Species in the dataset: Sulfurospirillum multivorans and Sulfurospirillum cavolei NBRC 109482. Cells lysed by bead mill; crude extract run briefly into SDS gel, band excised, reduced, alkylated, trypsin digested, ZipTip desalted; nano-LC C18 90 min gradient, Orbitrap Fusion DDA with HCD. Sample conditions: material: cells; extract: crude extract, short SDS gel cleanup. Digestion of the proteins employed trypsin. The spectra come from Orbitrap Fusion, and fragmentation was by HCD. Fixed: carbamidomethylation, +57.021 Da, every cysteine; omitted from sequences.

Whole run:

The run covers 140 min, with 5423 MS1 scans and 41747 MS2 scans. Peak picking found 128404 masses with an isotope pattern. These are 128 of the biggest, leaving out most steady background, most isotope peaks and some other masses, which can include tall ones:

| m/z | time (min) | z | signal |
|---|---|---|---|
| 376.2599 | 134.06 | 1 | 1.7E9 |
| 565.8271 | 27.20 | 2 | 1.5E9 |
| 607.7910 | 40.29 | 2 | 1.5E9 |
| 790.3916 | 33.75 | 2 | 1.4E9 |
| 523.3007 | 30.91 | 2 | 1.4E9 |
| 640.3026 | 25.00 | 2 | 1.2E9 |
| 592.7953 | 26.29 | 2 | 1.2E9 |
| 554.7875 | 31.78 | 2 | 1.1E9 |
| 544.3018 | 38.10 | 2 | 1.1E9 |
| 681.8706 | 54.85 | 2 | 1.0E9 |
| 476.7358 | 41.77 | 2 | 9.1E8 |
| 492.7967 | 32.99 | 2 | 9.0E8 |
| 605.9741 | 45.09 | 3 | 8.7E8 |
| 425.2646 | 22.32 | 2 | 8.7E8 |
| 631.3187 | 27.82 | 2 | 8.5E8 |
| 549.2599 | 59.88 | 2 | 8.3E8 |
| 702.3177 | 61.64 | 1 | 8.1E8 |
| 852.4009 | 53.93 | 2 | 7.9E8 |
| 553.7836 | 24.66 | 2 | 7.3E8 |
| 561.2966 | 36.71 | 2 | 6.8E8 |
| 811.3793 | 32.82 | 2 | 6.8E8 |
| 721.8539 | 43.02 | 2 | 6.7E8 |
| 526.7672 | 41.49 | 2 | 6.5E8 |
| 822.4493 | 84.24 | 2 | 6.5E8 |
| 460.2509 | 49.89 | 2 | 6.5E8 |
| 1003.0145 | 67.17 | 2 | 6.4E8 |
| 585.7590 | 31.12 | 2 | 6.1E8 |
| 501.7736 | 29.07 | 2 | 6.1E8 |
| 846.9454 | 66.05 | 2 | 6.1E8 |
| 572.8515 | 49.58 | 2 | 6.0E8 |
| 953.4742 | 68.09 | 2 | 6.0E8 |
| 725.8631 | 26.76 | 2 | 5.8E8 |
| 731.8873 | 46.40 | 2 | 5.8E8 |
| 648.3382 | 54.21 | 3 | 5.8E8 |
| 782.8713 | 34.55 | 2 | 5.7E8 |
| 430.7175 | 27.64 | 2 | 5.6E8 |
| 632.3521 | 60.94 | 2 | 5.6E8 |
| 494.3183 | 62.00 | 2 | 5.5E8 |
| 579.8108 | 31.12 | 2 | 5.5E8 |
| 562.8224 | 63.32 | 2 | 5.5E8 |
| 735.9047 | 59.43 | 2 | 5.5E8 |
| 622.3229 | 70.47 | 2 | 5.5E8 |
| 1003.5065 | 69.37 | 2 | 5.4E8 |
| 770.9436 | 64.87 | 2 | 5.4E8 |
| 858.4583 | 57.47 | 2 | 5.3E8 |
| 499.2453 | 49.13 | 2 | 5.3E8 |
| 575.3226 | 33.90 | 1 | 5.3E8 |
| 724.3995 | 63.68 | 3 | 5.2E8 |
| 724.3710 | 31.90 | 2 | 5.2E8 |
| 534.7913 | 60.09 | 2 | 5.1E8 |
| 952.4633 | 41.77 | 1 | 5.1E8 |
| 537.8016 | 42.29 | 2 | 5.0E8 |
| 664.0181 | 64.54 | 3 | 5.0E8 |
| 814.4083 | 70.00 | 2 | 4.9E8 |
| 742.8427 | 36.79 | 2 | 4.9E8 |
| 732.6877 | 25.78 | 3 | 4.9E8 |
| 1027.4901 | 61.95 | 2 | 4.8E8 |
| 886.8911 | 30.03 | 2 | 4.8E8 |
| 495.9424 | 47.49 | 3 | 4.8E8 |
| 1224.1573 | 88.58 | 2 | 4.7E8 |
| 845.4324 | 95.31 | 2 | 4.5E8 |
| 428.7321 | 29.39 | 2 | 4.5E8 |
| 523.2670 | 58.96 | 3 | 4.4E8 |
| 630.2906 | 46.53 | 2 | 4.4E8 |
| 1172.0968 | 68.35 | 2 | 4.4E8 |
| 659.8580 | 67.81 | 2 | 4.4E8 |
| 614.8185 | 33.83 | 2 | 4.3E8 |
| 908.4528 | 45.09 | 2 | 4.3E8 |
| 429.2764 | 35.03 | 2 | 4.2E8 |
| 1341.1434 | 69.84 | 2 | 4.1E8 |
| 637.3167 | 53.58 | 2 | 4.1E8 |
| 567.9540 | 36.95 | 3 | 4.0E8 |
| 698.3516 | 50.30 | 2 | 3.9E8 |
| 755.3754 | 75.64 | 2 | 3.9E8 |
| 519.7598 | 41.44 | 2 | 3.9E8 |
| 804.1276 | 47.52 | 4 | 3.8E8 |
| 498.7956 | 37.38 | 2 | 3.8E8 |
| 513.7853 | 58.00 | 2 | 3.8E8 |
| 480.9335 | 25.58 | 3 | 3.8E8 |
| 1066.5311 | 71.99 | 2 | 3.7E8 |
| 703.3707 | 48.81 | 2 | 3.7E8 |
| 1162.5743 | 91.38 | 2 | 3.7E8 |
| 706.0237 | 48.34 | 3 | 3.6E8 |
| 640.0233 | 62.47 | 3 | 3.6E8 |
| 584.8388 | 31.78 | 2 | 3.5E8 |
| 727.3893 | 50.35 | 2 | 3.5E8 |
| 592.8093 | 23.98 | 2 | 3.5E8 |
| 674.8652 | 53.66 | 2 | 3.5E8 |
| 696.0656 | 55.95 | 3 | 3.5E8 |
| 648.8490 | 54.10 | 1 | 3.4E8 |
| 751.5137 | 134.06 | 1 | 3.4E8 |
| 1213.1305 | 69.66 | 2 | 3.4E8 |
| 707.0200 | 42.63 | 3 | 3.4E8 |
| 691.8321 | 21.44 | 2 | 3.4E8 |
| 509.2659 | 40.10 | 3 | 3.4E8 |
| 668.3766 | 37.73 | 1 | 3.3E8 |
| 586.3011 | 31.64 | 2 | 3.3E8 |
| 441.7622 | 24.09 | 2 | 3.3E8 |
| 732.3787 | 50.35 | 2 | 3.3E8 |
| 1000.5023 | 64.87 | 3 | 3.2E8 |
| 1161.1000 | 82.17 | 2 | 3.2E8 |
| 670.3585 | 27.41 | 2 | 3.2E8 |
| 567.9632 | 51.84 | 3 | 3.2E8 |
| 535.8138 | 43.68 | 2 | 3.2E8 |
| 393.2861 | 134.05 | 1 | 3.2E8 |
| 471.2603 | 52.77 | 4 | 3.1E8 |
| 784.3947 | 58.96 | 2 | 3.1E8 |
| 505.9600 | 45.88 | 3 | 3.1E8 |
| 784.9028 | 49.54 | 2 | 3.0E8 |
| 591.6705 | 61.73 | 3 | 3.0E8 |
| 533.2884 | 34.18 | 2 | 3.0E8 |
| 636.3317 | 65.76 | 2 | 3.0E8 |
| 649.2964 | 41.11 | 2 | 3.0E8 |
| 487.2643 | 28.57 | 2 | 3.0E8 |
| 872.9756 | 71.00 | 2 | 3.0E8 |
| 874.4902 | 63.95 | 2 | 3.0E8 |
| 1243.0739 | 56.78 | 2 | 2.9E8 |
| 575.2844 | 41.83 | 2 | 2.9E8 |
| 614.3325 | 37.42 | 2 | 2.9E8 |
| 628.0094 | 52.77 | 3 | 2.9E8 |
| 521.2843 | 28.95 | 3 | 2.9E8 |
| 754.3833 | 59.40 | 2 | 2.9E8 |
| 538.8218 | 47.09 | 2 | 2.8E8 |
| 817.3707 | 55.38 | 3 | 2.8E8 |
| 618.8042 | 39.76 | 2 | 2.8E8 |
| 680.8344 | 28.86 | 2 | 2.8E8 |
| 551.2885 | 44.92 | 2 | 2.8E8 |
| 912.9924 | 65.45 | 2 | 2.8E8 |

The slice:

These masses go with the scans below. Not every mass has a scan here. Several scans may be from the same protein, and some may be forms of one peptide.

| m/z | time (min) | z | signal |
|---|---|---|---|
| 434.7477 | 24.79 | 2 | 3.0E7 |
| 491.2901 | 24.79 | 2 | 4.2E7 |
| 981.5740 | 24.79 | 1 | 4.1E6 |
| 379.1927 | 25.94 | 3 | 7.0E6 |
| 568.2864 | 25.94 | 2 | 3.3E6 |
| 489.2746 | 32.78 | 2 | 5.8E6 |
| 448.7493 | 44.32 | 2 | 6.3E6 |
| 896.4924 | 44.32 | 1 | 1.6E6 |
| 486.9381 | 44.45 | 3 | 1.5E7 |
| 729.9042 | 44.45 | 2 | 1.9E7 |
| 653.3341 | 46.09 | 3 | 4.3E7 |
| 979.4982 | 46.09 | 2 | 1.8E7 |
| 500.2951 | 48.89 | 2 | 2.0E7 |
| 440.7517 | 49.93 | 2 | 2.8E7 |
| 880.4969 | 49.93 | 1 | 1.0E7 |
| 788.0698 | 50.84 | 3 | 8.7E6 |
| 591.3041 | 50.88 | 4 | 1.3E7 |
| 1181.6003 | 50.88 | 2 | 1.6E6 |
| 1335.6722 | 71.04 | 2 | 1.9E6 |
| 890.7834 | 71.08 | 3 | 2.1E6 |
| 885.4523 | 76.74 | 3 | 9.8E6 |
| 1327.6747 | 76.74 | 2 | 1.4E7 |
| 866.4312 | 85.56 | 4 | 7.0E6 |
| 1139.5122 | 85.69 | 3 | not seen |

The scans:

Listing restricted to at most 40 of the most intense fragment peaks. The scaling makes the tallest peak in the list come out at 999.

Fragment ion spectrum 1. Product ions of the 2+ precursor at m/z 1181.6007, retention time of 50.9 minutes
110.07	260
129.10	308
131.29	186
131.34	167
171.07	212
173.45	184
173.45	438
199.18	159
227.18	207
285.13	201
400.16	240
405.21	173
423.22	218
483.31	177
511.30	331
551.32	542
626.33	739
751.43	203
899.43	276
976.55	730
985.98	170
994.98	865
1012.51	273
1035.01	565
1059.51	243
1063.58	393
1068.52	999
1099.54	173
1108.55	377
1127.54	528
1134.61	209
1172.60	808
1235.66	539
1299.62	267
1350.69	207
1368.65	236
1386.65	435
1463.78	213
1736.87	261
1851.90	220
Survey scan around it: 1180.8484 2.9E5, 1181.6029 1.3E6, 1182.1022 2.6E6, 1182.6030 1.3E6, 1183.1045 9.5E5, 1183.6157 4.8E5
Peaks accounted for:
mz,ion
423.22,y3+
551.32,y4+
751.43,y6+
976.55,y8+
1063.58,y9+
1134.61,y10+
1235.66,y11+
1350.69,y12+
1463.78,y13+
1736.87,y16+
1851.90,y17+
994.98,y18++
1068.52,y19++
227.18,b2+
511.30,b4+
626.33,b5+
899.43,b8+
1012.51,b9+
1127.54,b10+
1299.62,b12+
1386.65,b13+
1035.01,b19++
1108.55,b20++
129.10,y1-H2O+
405.21,y3-H2O+
985.98,y18-H2O++
1059.51,y19-H2O++
1368.65,b13-H2O+
1099.54,b20-H2O++
199.18,a2+
483.31,a4+
1172.60,precursor-H2O++
285.13,internal FH
400.16,internal FHD
110.07,Imm-H
Suggested sequence: IIFHDGSELDTASPQSIKEFK
Reliability: 99%
Other contenders: none
Source protein: D-lactate dehydrogenase (cytochrome) (SMUL_0787, A0AA86DYV9)

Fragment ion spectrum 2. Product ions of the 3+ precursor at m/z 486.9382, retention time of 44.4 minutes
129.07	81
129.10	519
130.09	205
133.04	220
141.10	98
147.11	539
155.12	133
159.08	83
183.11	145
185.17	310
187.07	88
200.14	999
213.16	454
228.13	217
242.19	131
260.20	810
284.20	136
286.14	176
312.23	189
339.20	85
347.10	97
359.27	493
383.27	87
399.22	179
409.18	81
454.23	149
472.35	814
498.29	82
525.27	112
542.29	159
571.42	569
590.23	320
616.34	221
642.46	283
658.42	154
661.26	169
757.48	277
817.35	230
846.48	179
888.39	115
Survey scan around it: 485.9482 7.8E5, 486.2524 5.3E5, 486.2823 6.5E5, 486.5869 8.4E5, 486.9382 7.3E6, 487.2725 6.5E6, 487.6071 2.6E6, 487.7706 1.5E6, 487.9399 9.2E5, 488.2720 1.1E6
Peaks accounted for:
mz,ion
147.11,y1+
260.20,y2+
359.27,y3+
472.35,y4+
571.42,y5+
642.46,y6+
757.48,y7+
616.34,y11++
228.13,b2+
542.29,b5+
817.35,b7+
409.18,b7++
888.39,b8+
129.10,y1-H2O+
130.09,y1-NH3+
242.19,y2-H2O+
339.20,b3-NH3+
454.23,b4-NH3+
525.27,b5-NH3+
200.14,a2+
159.08,internal DA-CO
185.17,internal VI-CO
187.07,internal DA
213.16,internal VI
284.20,internal AVI
286.14,internal DAV
312.23,internal VIV
347.10,internal DAC
383.27,internal AVIV
399.22,internal DAVI
133.04,Imm-C(cam)
Suggested sequence: NIKDACDAVIVLK
Reliability: 99%
Other contenders: none
Source protein: D-lactate dehydrogenase (cytochrome) (SMUL_0787, A0AA86DYV9)

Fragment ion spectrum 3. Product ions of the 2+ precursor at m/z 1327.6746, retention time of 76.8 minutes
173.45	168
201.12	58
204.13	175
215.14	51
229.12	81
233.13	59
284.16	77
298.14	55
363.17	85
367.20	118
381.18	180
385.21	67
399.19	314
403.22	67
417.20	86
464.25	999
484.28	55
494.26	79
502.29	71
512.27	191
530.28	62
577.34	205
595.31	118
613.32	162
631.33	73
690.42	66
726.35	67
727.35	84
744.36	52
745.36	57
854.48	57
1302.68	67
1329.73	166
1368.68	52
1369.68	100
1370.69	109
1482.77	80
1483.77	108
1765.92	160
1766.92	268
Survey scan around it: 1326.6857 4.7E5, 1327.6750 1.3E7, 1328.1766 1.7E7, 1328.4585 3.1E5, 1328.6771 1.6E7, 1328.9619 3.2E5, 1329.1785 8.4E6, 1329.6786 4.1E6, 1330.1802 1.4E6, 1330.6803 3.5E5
Peaks accounted for:
mz,ion
204.13,y2+
367.20,y3+
464.25,y4+
577.34,y5+
690.42,y6+
1368.68,y13+
229.12,b2+
417.20,b4+
530.28,b5+
631.33,b6+
298.14,b3-H2O+
399.19,b4-H2O+
512.27,b5-H2O+
613.32,b6-H2O+
744.36,b7-H2O+
201.12,a2+
502.29,a5+
215.14,internal TI
284.16,internal PSV
403.22,internal STIT
Suggested sequence: EVSTITMQPSVLGSDANAYLLPYGK
Reliability: 90%
Other contenders: none
Source protein: D-lactate dehydrogenase (cytochrome) (SMUL_0787, A0AA86DYV9)

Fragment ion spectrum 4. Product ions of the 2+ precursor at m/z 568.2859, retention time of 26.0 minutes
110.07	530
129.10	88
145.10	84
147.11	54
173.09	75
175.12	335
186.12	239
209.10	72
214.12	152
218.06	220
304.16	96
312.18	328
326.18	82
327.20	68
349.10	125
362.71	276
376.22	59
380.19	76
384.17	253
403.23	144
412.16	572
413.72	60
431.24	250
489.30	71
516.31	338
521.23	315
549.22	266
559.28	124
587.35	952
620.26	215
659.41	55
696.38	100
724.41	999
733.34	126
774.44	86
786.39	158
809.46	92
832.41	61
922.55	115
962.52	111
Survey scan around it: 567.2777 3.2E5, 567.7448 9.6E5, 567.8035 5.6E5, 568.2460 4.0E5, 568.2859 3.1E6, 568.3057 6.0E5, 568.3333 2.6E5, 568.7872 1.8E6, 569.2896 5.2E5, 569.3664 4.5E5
Peaks accounted for:
mz,ion
175.12,y1+
304.16,y2+
403.23,y3+
516.31,y4+
587.35,y5+
724.41,y6+
362.71,y6++
431.24,y7++
412.16,b3+
549.22,b4+
620.26,b5+
733.34,b6+
832.41,b7+
384.17,a3+
521.23,a4+
559.28,precursor-H2O++
209.10,internal HA
110.07,Imm-H
Suggested sequence: [-17.0265]-QYHHALVER
Reliability: 99%
Other contenders: none
Source protein: D-lactate dehydrogenase (cytochrome) (SMUL_0787, A0AA86DYV9)
Likely also present: ATSTDAVLTAGK, 2+, precursor 567.80. Ions: y1+ 147.11, b2+ 173.09, y4+ 376.22, y5+ 489.30, y7+ 659.41, y8+ 774.44, y10+ 962.52

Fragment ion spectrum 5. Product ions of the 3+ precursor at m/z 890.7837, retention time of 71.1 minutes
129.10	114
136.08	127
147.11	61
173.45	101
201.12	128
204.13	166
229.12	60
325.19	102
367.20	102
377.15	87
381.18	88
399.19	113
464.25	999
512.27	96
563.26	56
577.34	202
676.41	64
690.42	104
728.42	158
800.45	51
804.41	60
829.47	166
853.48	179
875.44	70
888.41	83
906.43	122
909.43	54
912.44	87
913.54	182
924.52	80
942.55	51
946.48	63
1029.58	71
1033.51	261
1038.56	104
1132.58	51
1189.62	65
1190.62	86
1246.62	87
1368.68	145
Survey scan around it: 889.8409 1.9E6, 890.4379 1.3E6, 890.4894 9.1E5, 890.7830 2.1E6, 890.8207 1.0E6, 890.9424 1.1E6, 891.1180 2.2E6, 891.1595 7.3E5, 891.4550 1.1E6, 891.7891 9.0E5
Against scan 3, the neutral mass is about 15.99 Da heavier. The peaks in common include scan 3's b2+, y2+, y3+, y4+, y5+, y6+ and y13+.
Peaks accounted for:
mz,ion
147.11,y1+
204.13,y2+
367.20,y3+
464.25,y4+
577.34,y5+
690.42,y6+
853.48,y7+
924.52,y8+
1038.56,y9+
1368.68,y13+
229.12,b2+
906.43,b8+
129.10,y1-H2O+
399.19,b4-H2O+
512.27,b5-H2O+
888.41,b8-H2O+
201.12,a2+
377.15,internal TM[+15.9949]Q
136.08,Imm-Y
Suggested sequence: EVSTITM[+15.9949]QPSVLGSDANAYLLPYGK
Reliability: 99%
Other contenders: none
Source protein: D-lactate dehydrogenase (cytochrome) (SMUL_0787, A0AA86DYV9)

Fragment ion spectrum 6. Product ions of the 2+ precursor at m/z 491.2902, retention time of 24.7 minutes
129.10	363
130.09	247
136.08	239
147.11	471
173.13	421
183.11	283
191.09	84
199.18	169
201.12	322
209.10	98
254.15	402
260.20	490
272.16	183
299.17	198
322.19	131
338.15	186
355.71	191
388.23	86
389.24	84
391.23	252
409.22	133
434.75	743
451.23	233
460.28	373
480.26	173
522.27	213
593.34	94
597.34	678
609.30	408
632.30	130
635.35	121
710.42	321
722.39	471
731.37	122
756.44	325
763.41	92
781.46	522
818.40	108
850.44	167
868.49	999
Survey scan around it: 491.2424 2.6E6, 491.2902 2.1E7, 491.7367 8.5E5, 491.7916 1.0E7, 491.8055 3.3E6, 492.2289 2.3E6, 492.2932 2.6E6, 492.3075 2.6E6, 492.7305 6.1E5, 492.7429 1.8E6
Peaks accounted for:
mz,ion
147.11,y1+
260.20,y2+
389.24,y3+
460.28,y4+
597.34,y5+
299.17,y5++
710.42,y6+
355.71,y6++
781.46,y7+
391.23,y7++
868.49,y8+
434.75,y8++
201.12,b2+
272.16,b3+
593.34,b6+
722.39,b7+
129.10,y1-H2O+
130.09,y1-NH3+
183.11,b2-H2O+
254.15,b3-H2O+
173.13,a2+
209.10,internal HA
322.19,internal ALH
338.15,internal HAE
409.22,internal SALH
451.23,internal LHAE
Suggested sequence: ISALHAEIK
Reliability: 99%
Other contenders: none
Source protein: D-lactate dehydrogenase (cytochrome) (SMUL_0787, A0AA86DYV9)

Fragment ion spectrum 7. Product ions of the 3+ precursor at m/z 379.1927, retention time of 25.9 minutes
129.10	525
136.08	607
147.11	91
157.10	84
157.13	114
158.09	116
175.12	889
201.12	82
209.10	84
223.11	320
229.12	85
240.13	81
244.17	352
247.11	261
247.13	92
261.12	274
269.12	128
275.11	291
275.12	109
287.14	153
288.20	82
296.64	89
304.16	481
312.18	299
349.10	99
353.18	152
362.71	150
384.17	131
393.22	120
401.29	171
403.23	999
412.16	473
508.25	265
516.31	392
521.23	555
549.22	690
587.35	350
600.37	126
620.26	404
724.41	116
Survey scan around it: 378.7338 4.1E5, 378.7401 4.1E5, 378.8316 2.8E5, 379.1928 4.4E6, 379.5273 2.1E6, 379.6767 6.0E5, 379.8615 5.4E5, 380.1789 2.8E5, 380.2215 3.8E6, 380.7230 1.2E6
The same neutral mass as scan 4, in a different charge state and at about the same time. The peaks in common include scan 4's b5+, y1+, y2+, y3+, y4+, y5+, y6+ and y6++.
Peaks accounted for:
mz,ion
175.12,y1+
304.16,y2+
403.23,y3+
516.31,y4+
587.35,y5+
724.41,y6+
362.71,y6++
412.16,b3+
549.22,b4+
275.11,b4++
620.26,b5+
158.09,y1-NH3+
287.14,y2-NH3+
247.11,a2+
384.17,a3+
521.23,a4+
201.12,internal VE-CO
209.10,internal HA
229.12,internal VE
247.13,internal HH-CO
275.12,internal HH
136.08,Imm-Y
Suggested sequence: [-17.0265]-QYHHALVER
Reliability: 99%
Other contenders: none
Source protein: D-lactate dehydrogenase (cytochrome) (SMUL_0787, A0AA86DYV9)

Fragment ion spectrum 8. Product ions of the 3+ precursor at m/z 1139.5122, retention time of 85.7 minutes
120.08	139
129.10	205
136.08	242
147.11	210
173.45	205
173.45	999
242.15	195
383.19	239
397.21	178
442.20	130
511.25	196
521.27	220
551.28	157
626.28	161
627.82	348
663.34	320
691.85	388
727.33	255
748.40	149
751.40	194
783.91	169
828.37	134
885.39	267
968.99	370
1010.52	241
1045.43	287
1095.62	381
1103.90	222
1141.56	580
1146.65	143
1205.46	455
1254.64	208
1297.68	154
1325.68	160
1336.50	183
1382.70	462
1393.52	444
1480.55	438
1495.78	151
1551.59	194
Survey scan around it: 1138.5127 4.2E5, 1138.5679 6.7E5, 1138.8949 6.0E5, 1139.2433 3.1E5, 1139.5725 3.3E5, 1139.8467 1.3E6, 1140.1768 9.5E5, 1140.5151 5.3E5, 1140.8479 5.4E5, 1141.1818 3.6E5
Peaks accounted for:
mz,ion
147.11,y1+
397.21,y3+
511.25,y4+
626.28,y5+
727.33,y6+
828.37,y7+
885.39,y8+
1045.43,y9+
1205.46,y10+
1336.50,y11+
1393.52,y12+
1480.55,y13+
1551.59,y14+
383.19,b4+
551.28,b6+
751.40,b8+
1010.52,b11+
1141.56,b12+
1254.64,b13+
1325.68,b14+
1382.70,b15+
1495.78,b16+
129.10,y1-H2O+
1297.68,a14+
242.15,internal IAG
136.08,Imm-Y
Suggested sequence: IGPDPASITSAMIAGIAANNASGMCCGTTDNSYK
Reliability: 99%
Other contenders: none
Source protein: D-lactate dehydrogenase (cytochrome) (SMUL_0787, A0AA86DYV9)

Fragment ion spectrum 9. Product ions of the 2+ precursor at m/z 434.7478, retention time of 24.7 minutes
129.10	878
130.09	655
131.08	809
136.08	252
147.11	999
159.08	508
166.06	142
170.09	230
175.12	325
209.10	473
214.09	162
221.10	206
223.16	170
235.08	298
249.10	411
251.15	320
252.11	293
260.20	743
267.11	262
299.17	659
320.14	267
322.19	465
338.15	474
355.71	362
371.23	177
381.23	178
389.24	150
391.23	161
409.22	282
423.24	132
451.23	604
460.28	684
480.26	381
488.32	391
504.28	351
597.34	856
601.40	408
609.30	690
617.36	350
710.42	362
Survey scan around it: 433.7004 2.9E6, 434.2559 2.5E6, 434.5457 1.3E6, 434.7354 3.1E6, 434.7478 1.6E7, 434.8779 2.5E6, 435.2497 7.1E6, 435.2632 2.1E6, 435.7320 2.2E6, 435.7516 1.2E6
Against scan 6, the neutral mass is about 113.08 Da lighter. The two peak together, so the shorter may have broken off the longer in the ion source. Shared peaks include scan 6's y2+, y3+, y4+, y5+, y5++, y6+, y6++ and y7++. Moved by the same mass: that scan's b3+ to 159.08 (b2+ here), b6+ to 480.26 (b5+ here), b7+ to 609.30 (b6+ here).
Peaks accounted for:
mz,ion
147.11,y1+
260.20,y2+
389.24,y3+
460.28,y4+
597.34,y5+
299.17,y5++
710.42,y6+
355.71,y6++
391.23,y7++
159.08,b2+
409.22,b4+
480.26,b5+
609.30,b6+
129.10,y1-H2O+
130.09,y1-NH3+
371.23,y3-H2O+
131.08,a2+
381.23,a4+
209.10,internal HA
223.16,internal LH-CO
251.15,internal LH
320.14,internal HAE-H2O
322.19,internal ALH
338.15,internal HAE
451.23,internal LHAE
Suggested sequence: SALHAEIK
Reliability: 99%
Other contenders: none
Source protein: D-lactate dehydrogenase (cytochrome) (SMUL_0787, A0AA86DYV9)

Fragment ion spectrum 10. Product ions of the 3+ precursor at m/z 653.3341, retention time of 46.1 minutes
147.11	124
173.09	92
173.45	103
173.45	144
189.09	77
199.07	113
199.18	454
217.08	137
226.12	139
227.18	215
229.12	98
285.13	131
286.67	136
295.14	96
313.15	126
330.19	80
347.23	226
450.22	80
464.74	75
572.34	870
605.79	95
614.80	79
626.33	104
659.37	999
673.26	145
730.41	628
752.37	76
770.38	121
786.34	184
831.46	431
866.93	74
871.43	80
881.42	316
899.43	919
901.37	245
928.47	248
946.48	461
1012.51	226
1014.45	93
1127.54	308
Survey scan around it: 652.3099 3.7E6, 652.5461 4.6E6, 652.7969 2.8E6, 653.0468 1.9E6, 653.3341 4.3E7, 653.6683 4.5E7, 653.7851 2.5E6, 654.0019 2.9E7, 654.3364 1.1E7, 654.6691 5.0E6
Compared with scan 1, this peptide measures about 404.21 Da lighter. Shared peaks include that scan's b2+, b5+, b8+, b9+ and b10+. Moved by the same mass: scan 1's y4+ to 147.11 (y1+ here), y6+ to 347.23 (y3+ here), y8+ to 572.34 (y5+ here), y9+ to 659.37 (y6+ here), y10+ to 730.41 (y7+ here).
Peaks accounted for:
mz,ion
147.11,y1+
347.23,y3+
572.34,y5+
286.67,y5++
659.37,y6+
330.19,y6++
730.41,y7+
831.46,y8+
946.48,y9+
227.18,b2+
626.33,b5+
770.38,b7+
899.43,b8+
450.22,b8++
1012.51,b9+
1127.54,b10+
614.80,b11++
928.47,y9-H2O+
464.74,y9-H2O++
752.37,b7-H2O+
881.42,b8-H2O+
605.79,b11-H2O++
199.18,a2+
871.43,a8+
173.09,internal TA
189.09,internal SE-CO
199.07,internal SE-H2O
217.08,internal SE
226.12,internal PQ
229.12,internal LD
285.13,internal FH
295.14,internal SPQ-H2O
313.15,internal SPQ
Suggested sequence: IIFHDGSELDTASPQSIK
Reliability: 99%
Other contenders: none
Source protein: D-lactate dehydrogenase (cytochrome) (SMUL_0787, A0AA86DYV9)

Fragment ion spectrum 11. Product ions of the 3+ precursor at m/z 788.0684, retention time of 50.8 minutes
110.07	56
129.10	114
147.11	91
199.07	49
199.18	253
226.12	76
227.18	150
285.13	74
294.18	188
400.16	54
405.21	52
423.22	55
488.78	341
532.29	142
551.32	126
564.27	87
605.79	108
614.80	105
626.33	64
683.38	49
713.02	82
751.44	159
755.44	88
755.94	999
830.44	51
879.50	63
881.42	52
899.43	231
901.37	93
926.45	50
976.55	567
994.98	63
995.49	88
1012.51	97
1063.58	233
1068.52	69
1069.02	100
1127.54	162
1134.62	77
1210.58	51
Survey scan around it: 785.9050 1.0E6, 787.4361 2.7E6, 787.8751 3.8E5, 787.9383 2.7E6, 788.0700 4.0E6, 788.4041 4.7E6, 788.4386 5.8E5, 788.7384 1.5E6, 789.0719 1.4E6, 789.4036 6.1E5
The same neutral mass as scan 1, in a different charge state and at about the same time. The peaks in common include scan 1's y3+, y4+, y6+, y8+, y9+, y10+, y18++ and y19++.
Peaks accounted for:
mz,ion
147.11,y1+
294.18,y2+
423.22,y3+
551.32,y4+
751.44,y6+
879.50,y7+
976.55,y8+
488.78,y8++
1063.58,y9+
532.29,y9++
1134.62,y10+
926.45,y17++
994.98,y18++
1068.52,y19++
227.18,b2+
626.33,b5+
899.43,b8+
1012.51,b9+
1127.54,b10+
564.27,b10++
614.80,b11++
129.10,y1-H2O+
405.21,y3-H2O+
881.42,b8-H2O+
1210.58,b11-H2O+
605.79,b11-H2O++
199.18,a2+
226.12,internal PQ
285.13,internal FH
400.16,internal FHD
683.38,internal PQSIKE
110.07,Imm-H
995.49,y18++ M+1
1069.02,y19++ M+1
Suggested sequence: IIFHDGSELDTASPQSIKEFK
Reliability: 99%
Other contenders: none
Source protein: D-lactate dehydrogenase (cytochrome) (SMUL_0787, A0AA86DYV9)

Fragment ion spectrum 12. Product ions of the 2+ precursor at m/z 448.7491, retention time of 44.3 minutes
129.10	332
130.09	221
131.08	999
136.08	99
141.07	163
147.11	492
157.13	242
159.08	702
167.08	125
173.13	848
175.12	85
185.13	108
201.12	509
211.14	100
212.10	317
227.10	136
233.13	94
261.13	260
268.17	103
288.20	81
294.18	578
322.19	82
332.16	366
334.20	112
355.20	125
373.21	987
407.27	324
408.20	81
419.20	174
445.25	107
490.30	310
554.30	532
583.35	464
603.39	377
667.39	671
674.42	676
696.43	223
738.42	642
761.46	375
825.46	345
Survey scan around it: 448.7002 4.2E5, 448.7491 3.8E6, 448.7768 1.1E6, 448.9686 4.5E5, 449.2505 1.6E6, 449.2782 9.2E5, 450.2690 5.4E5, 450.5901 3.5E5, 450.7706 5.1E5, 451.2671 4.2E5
Peaks accounted for:
mz,ion
147.11,y1+
294.18,y2+
407.27,y3+
554.30,y4+
667.39,y5+
334.20,y5++
738.42,y6+
825.46,y7+
159.08,b2+
129.10,y1-H2O+
130.09,y1-NH3+
490.30,y4-CH4SO+
603.39,y5-CH4SO+
674.42,y6-CH4SO+
761.46,y7-CH4SO+
141.07,b2-H2O+
212.10,b3-H2O+
131.08,a2+
157.13,internal AL-CO
185.13,internal AL
233.13,internal LM[+15.9949]-CO
261.13,internal LM[+15.9949]
332.16,internal ALM[+15.9949]
408.20,internal M[+15.9949]IF
419.20,internal SALM[+15.9949]
445.25,internal ALM[+15.9949]I
Suggested sequence: ASALM[+15.9949]IFK
Reliability: 99%
Other contenders: none
Source protein: D-lactate dehydrogenase (cytochrome) (SMUL_0787, A0AA86DYV9)

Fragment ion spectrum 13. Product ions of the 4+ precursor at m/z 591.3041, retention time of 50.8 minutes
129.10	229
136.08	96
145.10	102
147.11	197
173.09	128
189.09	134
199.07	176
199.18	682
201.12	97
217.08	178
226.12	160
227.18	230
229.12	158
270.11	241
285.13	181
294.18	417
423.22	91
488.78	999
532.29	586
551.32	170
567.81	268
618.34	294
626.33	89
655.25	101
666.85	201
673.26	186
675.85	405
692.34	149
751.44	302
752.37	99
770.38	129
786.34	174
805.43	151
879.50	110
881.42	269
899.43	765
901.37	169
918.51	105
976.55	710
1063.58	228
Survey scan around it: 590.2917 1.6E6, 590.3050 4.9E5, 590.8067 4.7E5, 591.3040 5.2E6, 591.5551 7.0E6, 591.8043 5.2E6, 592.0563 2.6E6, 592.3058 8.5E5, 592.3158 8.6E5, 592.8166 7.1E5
Same neutral mass as scan 1, in a different charge state and at about the same time. Shared peaks include scan 1's b2+, b5+, b8+, y3+, y4+, y6+, y8+ and y9+.
Peaks accounted for:
mz,ion
147.11,y1+
294.18,y2+
423.22,y3+
551.32,y4+
751.44,y6+
879.50,y7+
976.55,y8+
488.78,y8++
1063.58,y9+
532.29,y9++
567.81,y10++
618.34,y11++
675.85,y12++
227.18,b2+
626.33,b5+
770.38,b7+
899.43,b8+
129.10,y1-H2O+
666.85,y12-H2O++
752.37,b7-H2O+
881.42,b8-H2O+
199.18,a2+
145.10,internal TA-CO
173.09,internal TA
189.09,internal SE-CO
199.07,internal SE-H2O
201.12,internal SI
217.08,internal SE
226.12,internal PQ
229.12,internal LD
285.13,internal FH
Suggested sequence: IIFHDGSELDTASPQSIKEFK
Reliability: 99%
Other contenders: none
Source protein: D-lactate dehydrogenase (cytochrome) (SMUL_0787, A0AA86DYV9)

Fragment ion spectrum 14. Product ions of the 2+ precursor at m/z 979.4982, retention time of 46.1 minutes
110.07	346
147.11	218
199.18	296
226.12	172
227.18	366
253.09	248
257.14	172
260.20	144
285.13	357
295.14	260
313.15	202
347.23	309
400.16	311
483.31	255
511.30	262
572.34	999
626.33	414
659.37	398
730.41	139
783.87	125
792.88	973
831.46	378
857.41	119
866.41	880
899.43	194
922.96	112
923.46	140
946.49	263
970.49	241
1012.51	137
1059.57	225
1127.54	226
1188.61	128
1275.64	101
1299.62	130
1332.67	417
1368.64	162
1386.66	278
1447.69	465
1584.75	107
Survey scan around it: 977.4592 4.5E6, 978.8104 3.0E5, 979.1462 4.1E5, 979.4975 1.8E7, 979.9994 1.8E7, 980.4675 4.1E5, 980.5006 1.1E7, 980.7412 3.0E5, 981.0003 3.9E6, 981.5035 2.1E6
The same neutral mass as scan 10, in a different charge state and at about the same time. The peaks in common include that scan's b10+, y1+, y3+, y5+, y6+, y7+, y8+ and y9+.
Peaks accounted for:
mz,ion
147.11,y1+
260.20,y2+
347.23,y3+
572.34,y5+
659.37,y6+
730.41,y7+
831.46,y8+
946.49,y9+
1059.57,y10+
1188.61,y11+
1275.64,y12+
1332.67,y13+
1447.69,y14+
1584.75,y15+
792.88,y15++
866.41,y16++
922.96,y17++
227.18,b2+
511.30,b4+
626.33,b5+
899.43,b8+
1012.51,b9+
1127.54,b10+
1299.62,b12+
1386.66,b13+
783.87,y15-H2O++
857.41,y16-H2O++
1368.64,b13-H2O+
199.18,a2+
483.31,a4+
970.49,precursor-H2O++
226.12,internal PQ
253.09,internal HD
257.14,internal FH-CO
285.13,internal FH
295.14,internal SPQ-H2O
313.15,internal SPQ
400.16,internal FHD
110.07,Imm-H
923.46,y17++ M+1
Suggested sequence: IIFHDGSELDTASPQSIK
Reliability: 99%
Other contenders: none
Source protein: D-lactate dehydrogenase (cytochrome) (SMUL_0787, A0AA86DYV9)

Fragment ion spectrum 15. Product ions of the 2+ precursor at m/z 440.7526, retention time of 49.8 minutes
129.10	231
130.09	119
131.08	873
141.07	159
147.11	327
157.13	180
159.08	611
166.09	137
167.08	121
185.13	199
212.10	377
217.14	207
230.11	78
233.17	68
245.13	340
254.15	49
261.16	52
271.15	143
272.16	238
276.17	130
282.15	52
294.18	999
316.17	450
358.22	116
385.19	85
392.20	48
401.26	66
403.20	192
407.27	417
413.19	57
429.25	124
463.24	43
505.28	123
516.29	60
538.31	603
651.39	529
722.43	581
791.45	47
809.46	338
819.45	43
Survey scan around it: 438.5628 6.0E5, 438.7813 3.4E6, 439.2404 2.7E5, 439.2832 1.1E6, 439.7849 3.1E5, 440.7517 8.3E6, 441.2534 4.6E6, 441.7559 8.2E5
Against scan 12, this peptide measures about 15.99 Da lighter. Recurring here: that scan's b2+, y1+, y2+ and y3+. Moved by the same mass: that scan's y4+ to 538.31, y5+ to 651.39, y6+ to 722.43, y7+ to 809.46.
Peaks accounted for:
mz,ion
147.11,y1+
294.18,y2+
407.27,y3+
538.31,y4+
651.39,y5+
722.43,y6+
809.46,y7+
159.08,b2+
230.11,b3+
129.10,y1-H2O+
130.09,y1-NH3+
276.17,y2-H2O+
791.45,y7-H2O+
141.07,b2-H2O+
212.10,b3-H2O+
131.08,a2+
157.13,internal AL-CO
185.13,internal AL
217.14,internal LM-CO
233.17,internal IF-CO
245.13,internal LM
254.15,internal SAL-H2O
261.16,internal IF
272.16,internal SAL
316.17,internal ALM
358.22,internal LMI
392.20,internal MIF
403.20,internal SALM
429.25,internal ALMI
Suggested sequence: ASALMIFK
Reliability: 99%
Other contenders: none
Source protein: D-lactate dehydrogenase (cytochrome) (SMUL_0787, A0AA86DYV9)

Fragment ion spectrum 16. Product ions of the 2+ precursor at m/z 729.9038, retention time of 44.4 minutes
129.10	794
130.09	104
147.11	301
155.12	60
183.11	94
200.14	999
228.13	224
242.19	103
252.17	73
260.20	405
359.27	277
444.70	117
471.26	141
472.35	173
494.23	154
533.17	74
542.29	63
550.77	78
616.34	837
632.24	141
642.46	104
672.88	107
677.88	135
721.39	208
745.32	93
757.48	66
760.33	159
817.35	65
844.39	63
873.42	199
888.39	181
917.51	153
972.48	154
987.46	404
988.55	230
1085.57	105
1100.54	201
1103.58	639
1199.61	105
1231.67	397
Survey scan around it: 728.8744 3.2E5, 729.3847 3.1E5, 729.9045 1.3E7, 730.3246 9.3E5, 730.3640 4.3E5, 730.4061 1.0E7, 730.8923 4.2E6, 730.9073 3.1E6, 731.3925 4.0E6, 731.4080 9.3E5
Same neutral mass as scan 2, at another charge and at about the same time. Shared peaks include scan 2's b8+, y1+, y2+, y3+, y4+, y6+, y7+ and y11++.
Peaks accounted for:
mz,ion
147.11,y1+
260.20,y2+
359.27,y3+
472.35,y4+
642.46,y6+
757.48,y7+
917.51,y8+
988.55,y9+
1103.58,y10+
1231.67,y11+
616.34,y11++
672.88,y12++
228.13,b2+
471.26,b4+
542.29,b5+
817.35,b7+
888.39,b8+
444.70,b8++
987.46,b9+
494.23,b9++
1100.54,b10+
550.77,b10++
1199.61,b11+
129.10,y1-H2O+
130.09,y1-NH3+
242.19,y2-H2O+
1085.57,y10-H2O+
200.14,a2+
721.39,precursor-NH3++
Suggested sequence: NIKDACDAVIVLK
Reliability: 99%
Other contenders: none
Source protein: D-lactate dehydrogenase (cytochrome) (SMUL_0787, A0AA86DYV9)

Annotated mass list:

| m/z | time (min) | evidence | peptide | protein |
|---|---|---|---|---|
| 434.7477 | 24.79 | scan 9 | SALHAEIK | D-lactate dehydrogenase (cytochrome) (A0AA86DYV9) |
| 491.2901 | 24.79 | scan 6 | ISALHAEIK | D-lactate dehydrogenase (cytochrome) (A0AA86DYV9) |
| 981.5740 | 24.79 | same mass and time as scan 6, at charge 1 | ISALHAEIK | D-lactate dehydrogenase (cytochrome) (A0AA86DYV9) |
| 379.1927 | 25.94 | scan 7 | [-17.0265]-QYHHALVER | D-lactate dehydrogenase (cytochrome) (A0AA86DYV9) |
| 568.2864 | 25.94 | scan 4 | [-17.0265]-QYHHALVER | D-lactate dehydrogenase (cytochrome) (A0AA86DYV9) |
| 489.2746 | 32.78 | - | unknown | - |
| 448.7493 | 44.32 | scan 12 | ASALM[+15.9949]IFK | D-lactate dehydrogenase (cytochrome) (A0AA86DYV9) |
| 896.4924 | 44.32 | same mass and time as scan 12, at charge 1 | ASALM[+15.9949]IFK | D-lactate dehydrogenase (cytochrome) (A0AA86DYV9) |
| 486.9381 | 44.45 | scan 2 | NIKDACDAVIVLK | D-lactate dehydrogenase (cytochrome) (A0AA86DYV9) |
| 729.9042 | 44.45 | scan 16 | NIKDACDAVIVLK | D-lactate dehydrogenase (cytochrome) (A0AA86DYV9) |
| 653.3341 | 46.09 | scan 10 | IIFHDGSELDTASPQSIK | D-lactate dehydrogenase (cytochrome) (A0AA86DYV9) |
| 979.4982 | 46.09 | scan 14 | IIFHDGSELDTASPQSIK | D-lactate dehydrogenase (cytochrome) (A0AA86DYV9) |
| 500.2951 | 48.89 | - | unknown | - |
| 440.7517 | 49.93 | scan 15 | ASALMIFK | D-lactate dehydrogenase (cytochrome) (A0AA86DYV9) |
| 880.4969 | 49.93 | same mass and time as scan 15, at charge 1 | ASALMIFK | D-lactate dehydrogenase (cytochrome) (A0AA86DYV9) |
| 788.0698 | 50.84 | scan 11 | IIFHDGSELDTASPQSIKEFK | D-lactate dehydrogenase (cytochrome) (A0AA86DYV9) |
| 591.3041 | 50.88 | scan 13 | IIFHDGSELDTASPQSIKEFK | D-lactate dehydrogenase (cytochrome) (A0AA86DYV9) |
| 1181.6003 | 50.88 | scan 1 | IIFHDGSELDTASPQSIKEFK | D-lactate dehydrogenase (cytochrome) (A0AA86DYV9) |
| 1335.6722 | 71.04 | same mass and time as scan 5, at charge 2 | EVSTITM[+15.9949]QPSVLGSDANAYLLPYGK | D-lactate dehydrogenase (cytochrome) (A0AA86DYV9) |
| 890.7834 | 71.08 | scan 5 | EVSTITM[+15.9949]QPSVLGSDANAYLLPYGK | D-lactate dehydrogenase (cytochrome) (A0AA86DYV9) |
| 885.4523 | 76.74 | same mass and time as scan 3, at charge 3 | EVSTITMQPSVLGSDANAYLLPYGK | D-lactate dehydrogenase (cytochrome) (A0AA86DYV9) |
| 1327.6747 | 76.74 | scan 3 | EVSTITMQPSVLGSDANAYLLPYGK | D-lactate dehydrogenase (cytochrome) (A0AA86DYV9) |
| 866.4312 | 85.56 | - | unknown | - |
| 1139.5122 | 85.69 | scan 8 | IGPDPASITSAMIAGIAANNASGMCCGTTDNSYK | D-lactate dehydrogenase (cytochrome) (A0AA86DYV9) |

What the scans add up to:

- Scans 1, 2, 3, 4, 5, 6, 7, 8, 9, 10, 11, 12, 13, 14, 15 and 16: 9 peptides of D-lactate dehydrogenase (cytochrome) (SMUL_0787, A0AA86DYV9). These scans cover residues 104-128, 130-163, 170-208 and 273-293 of its 941 residues.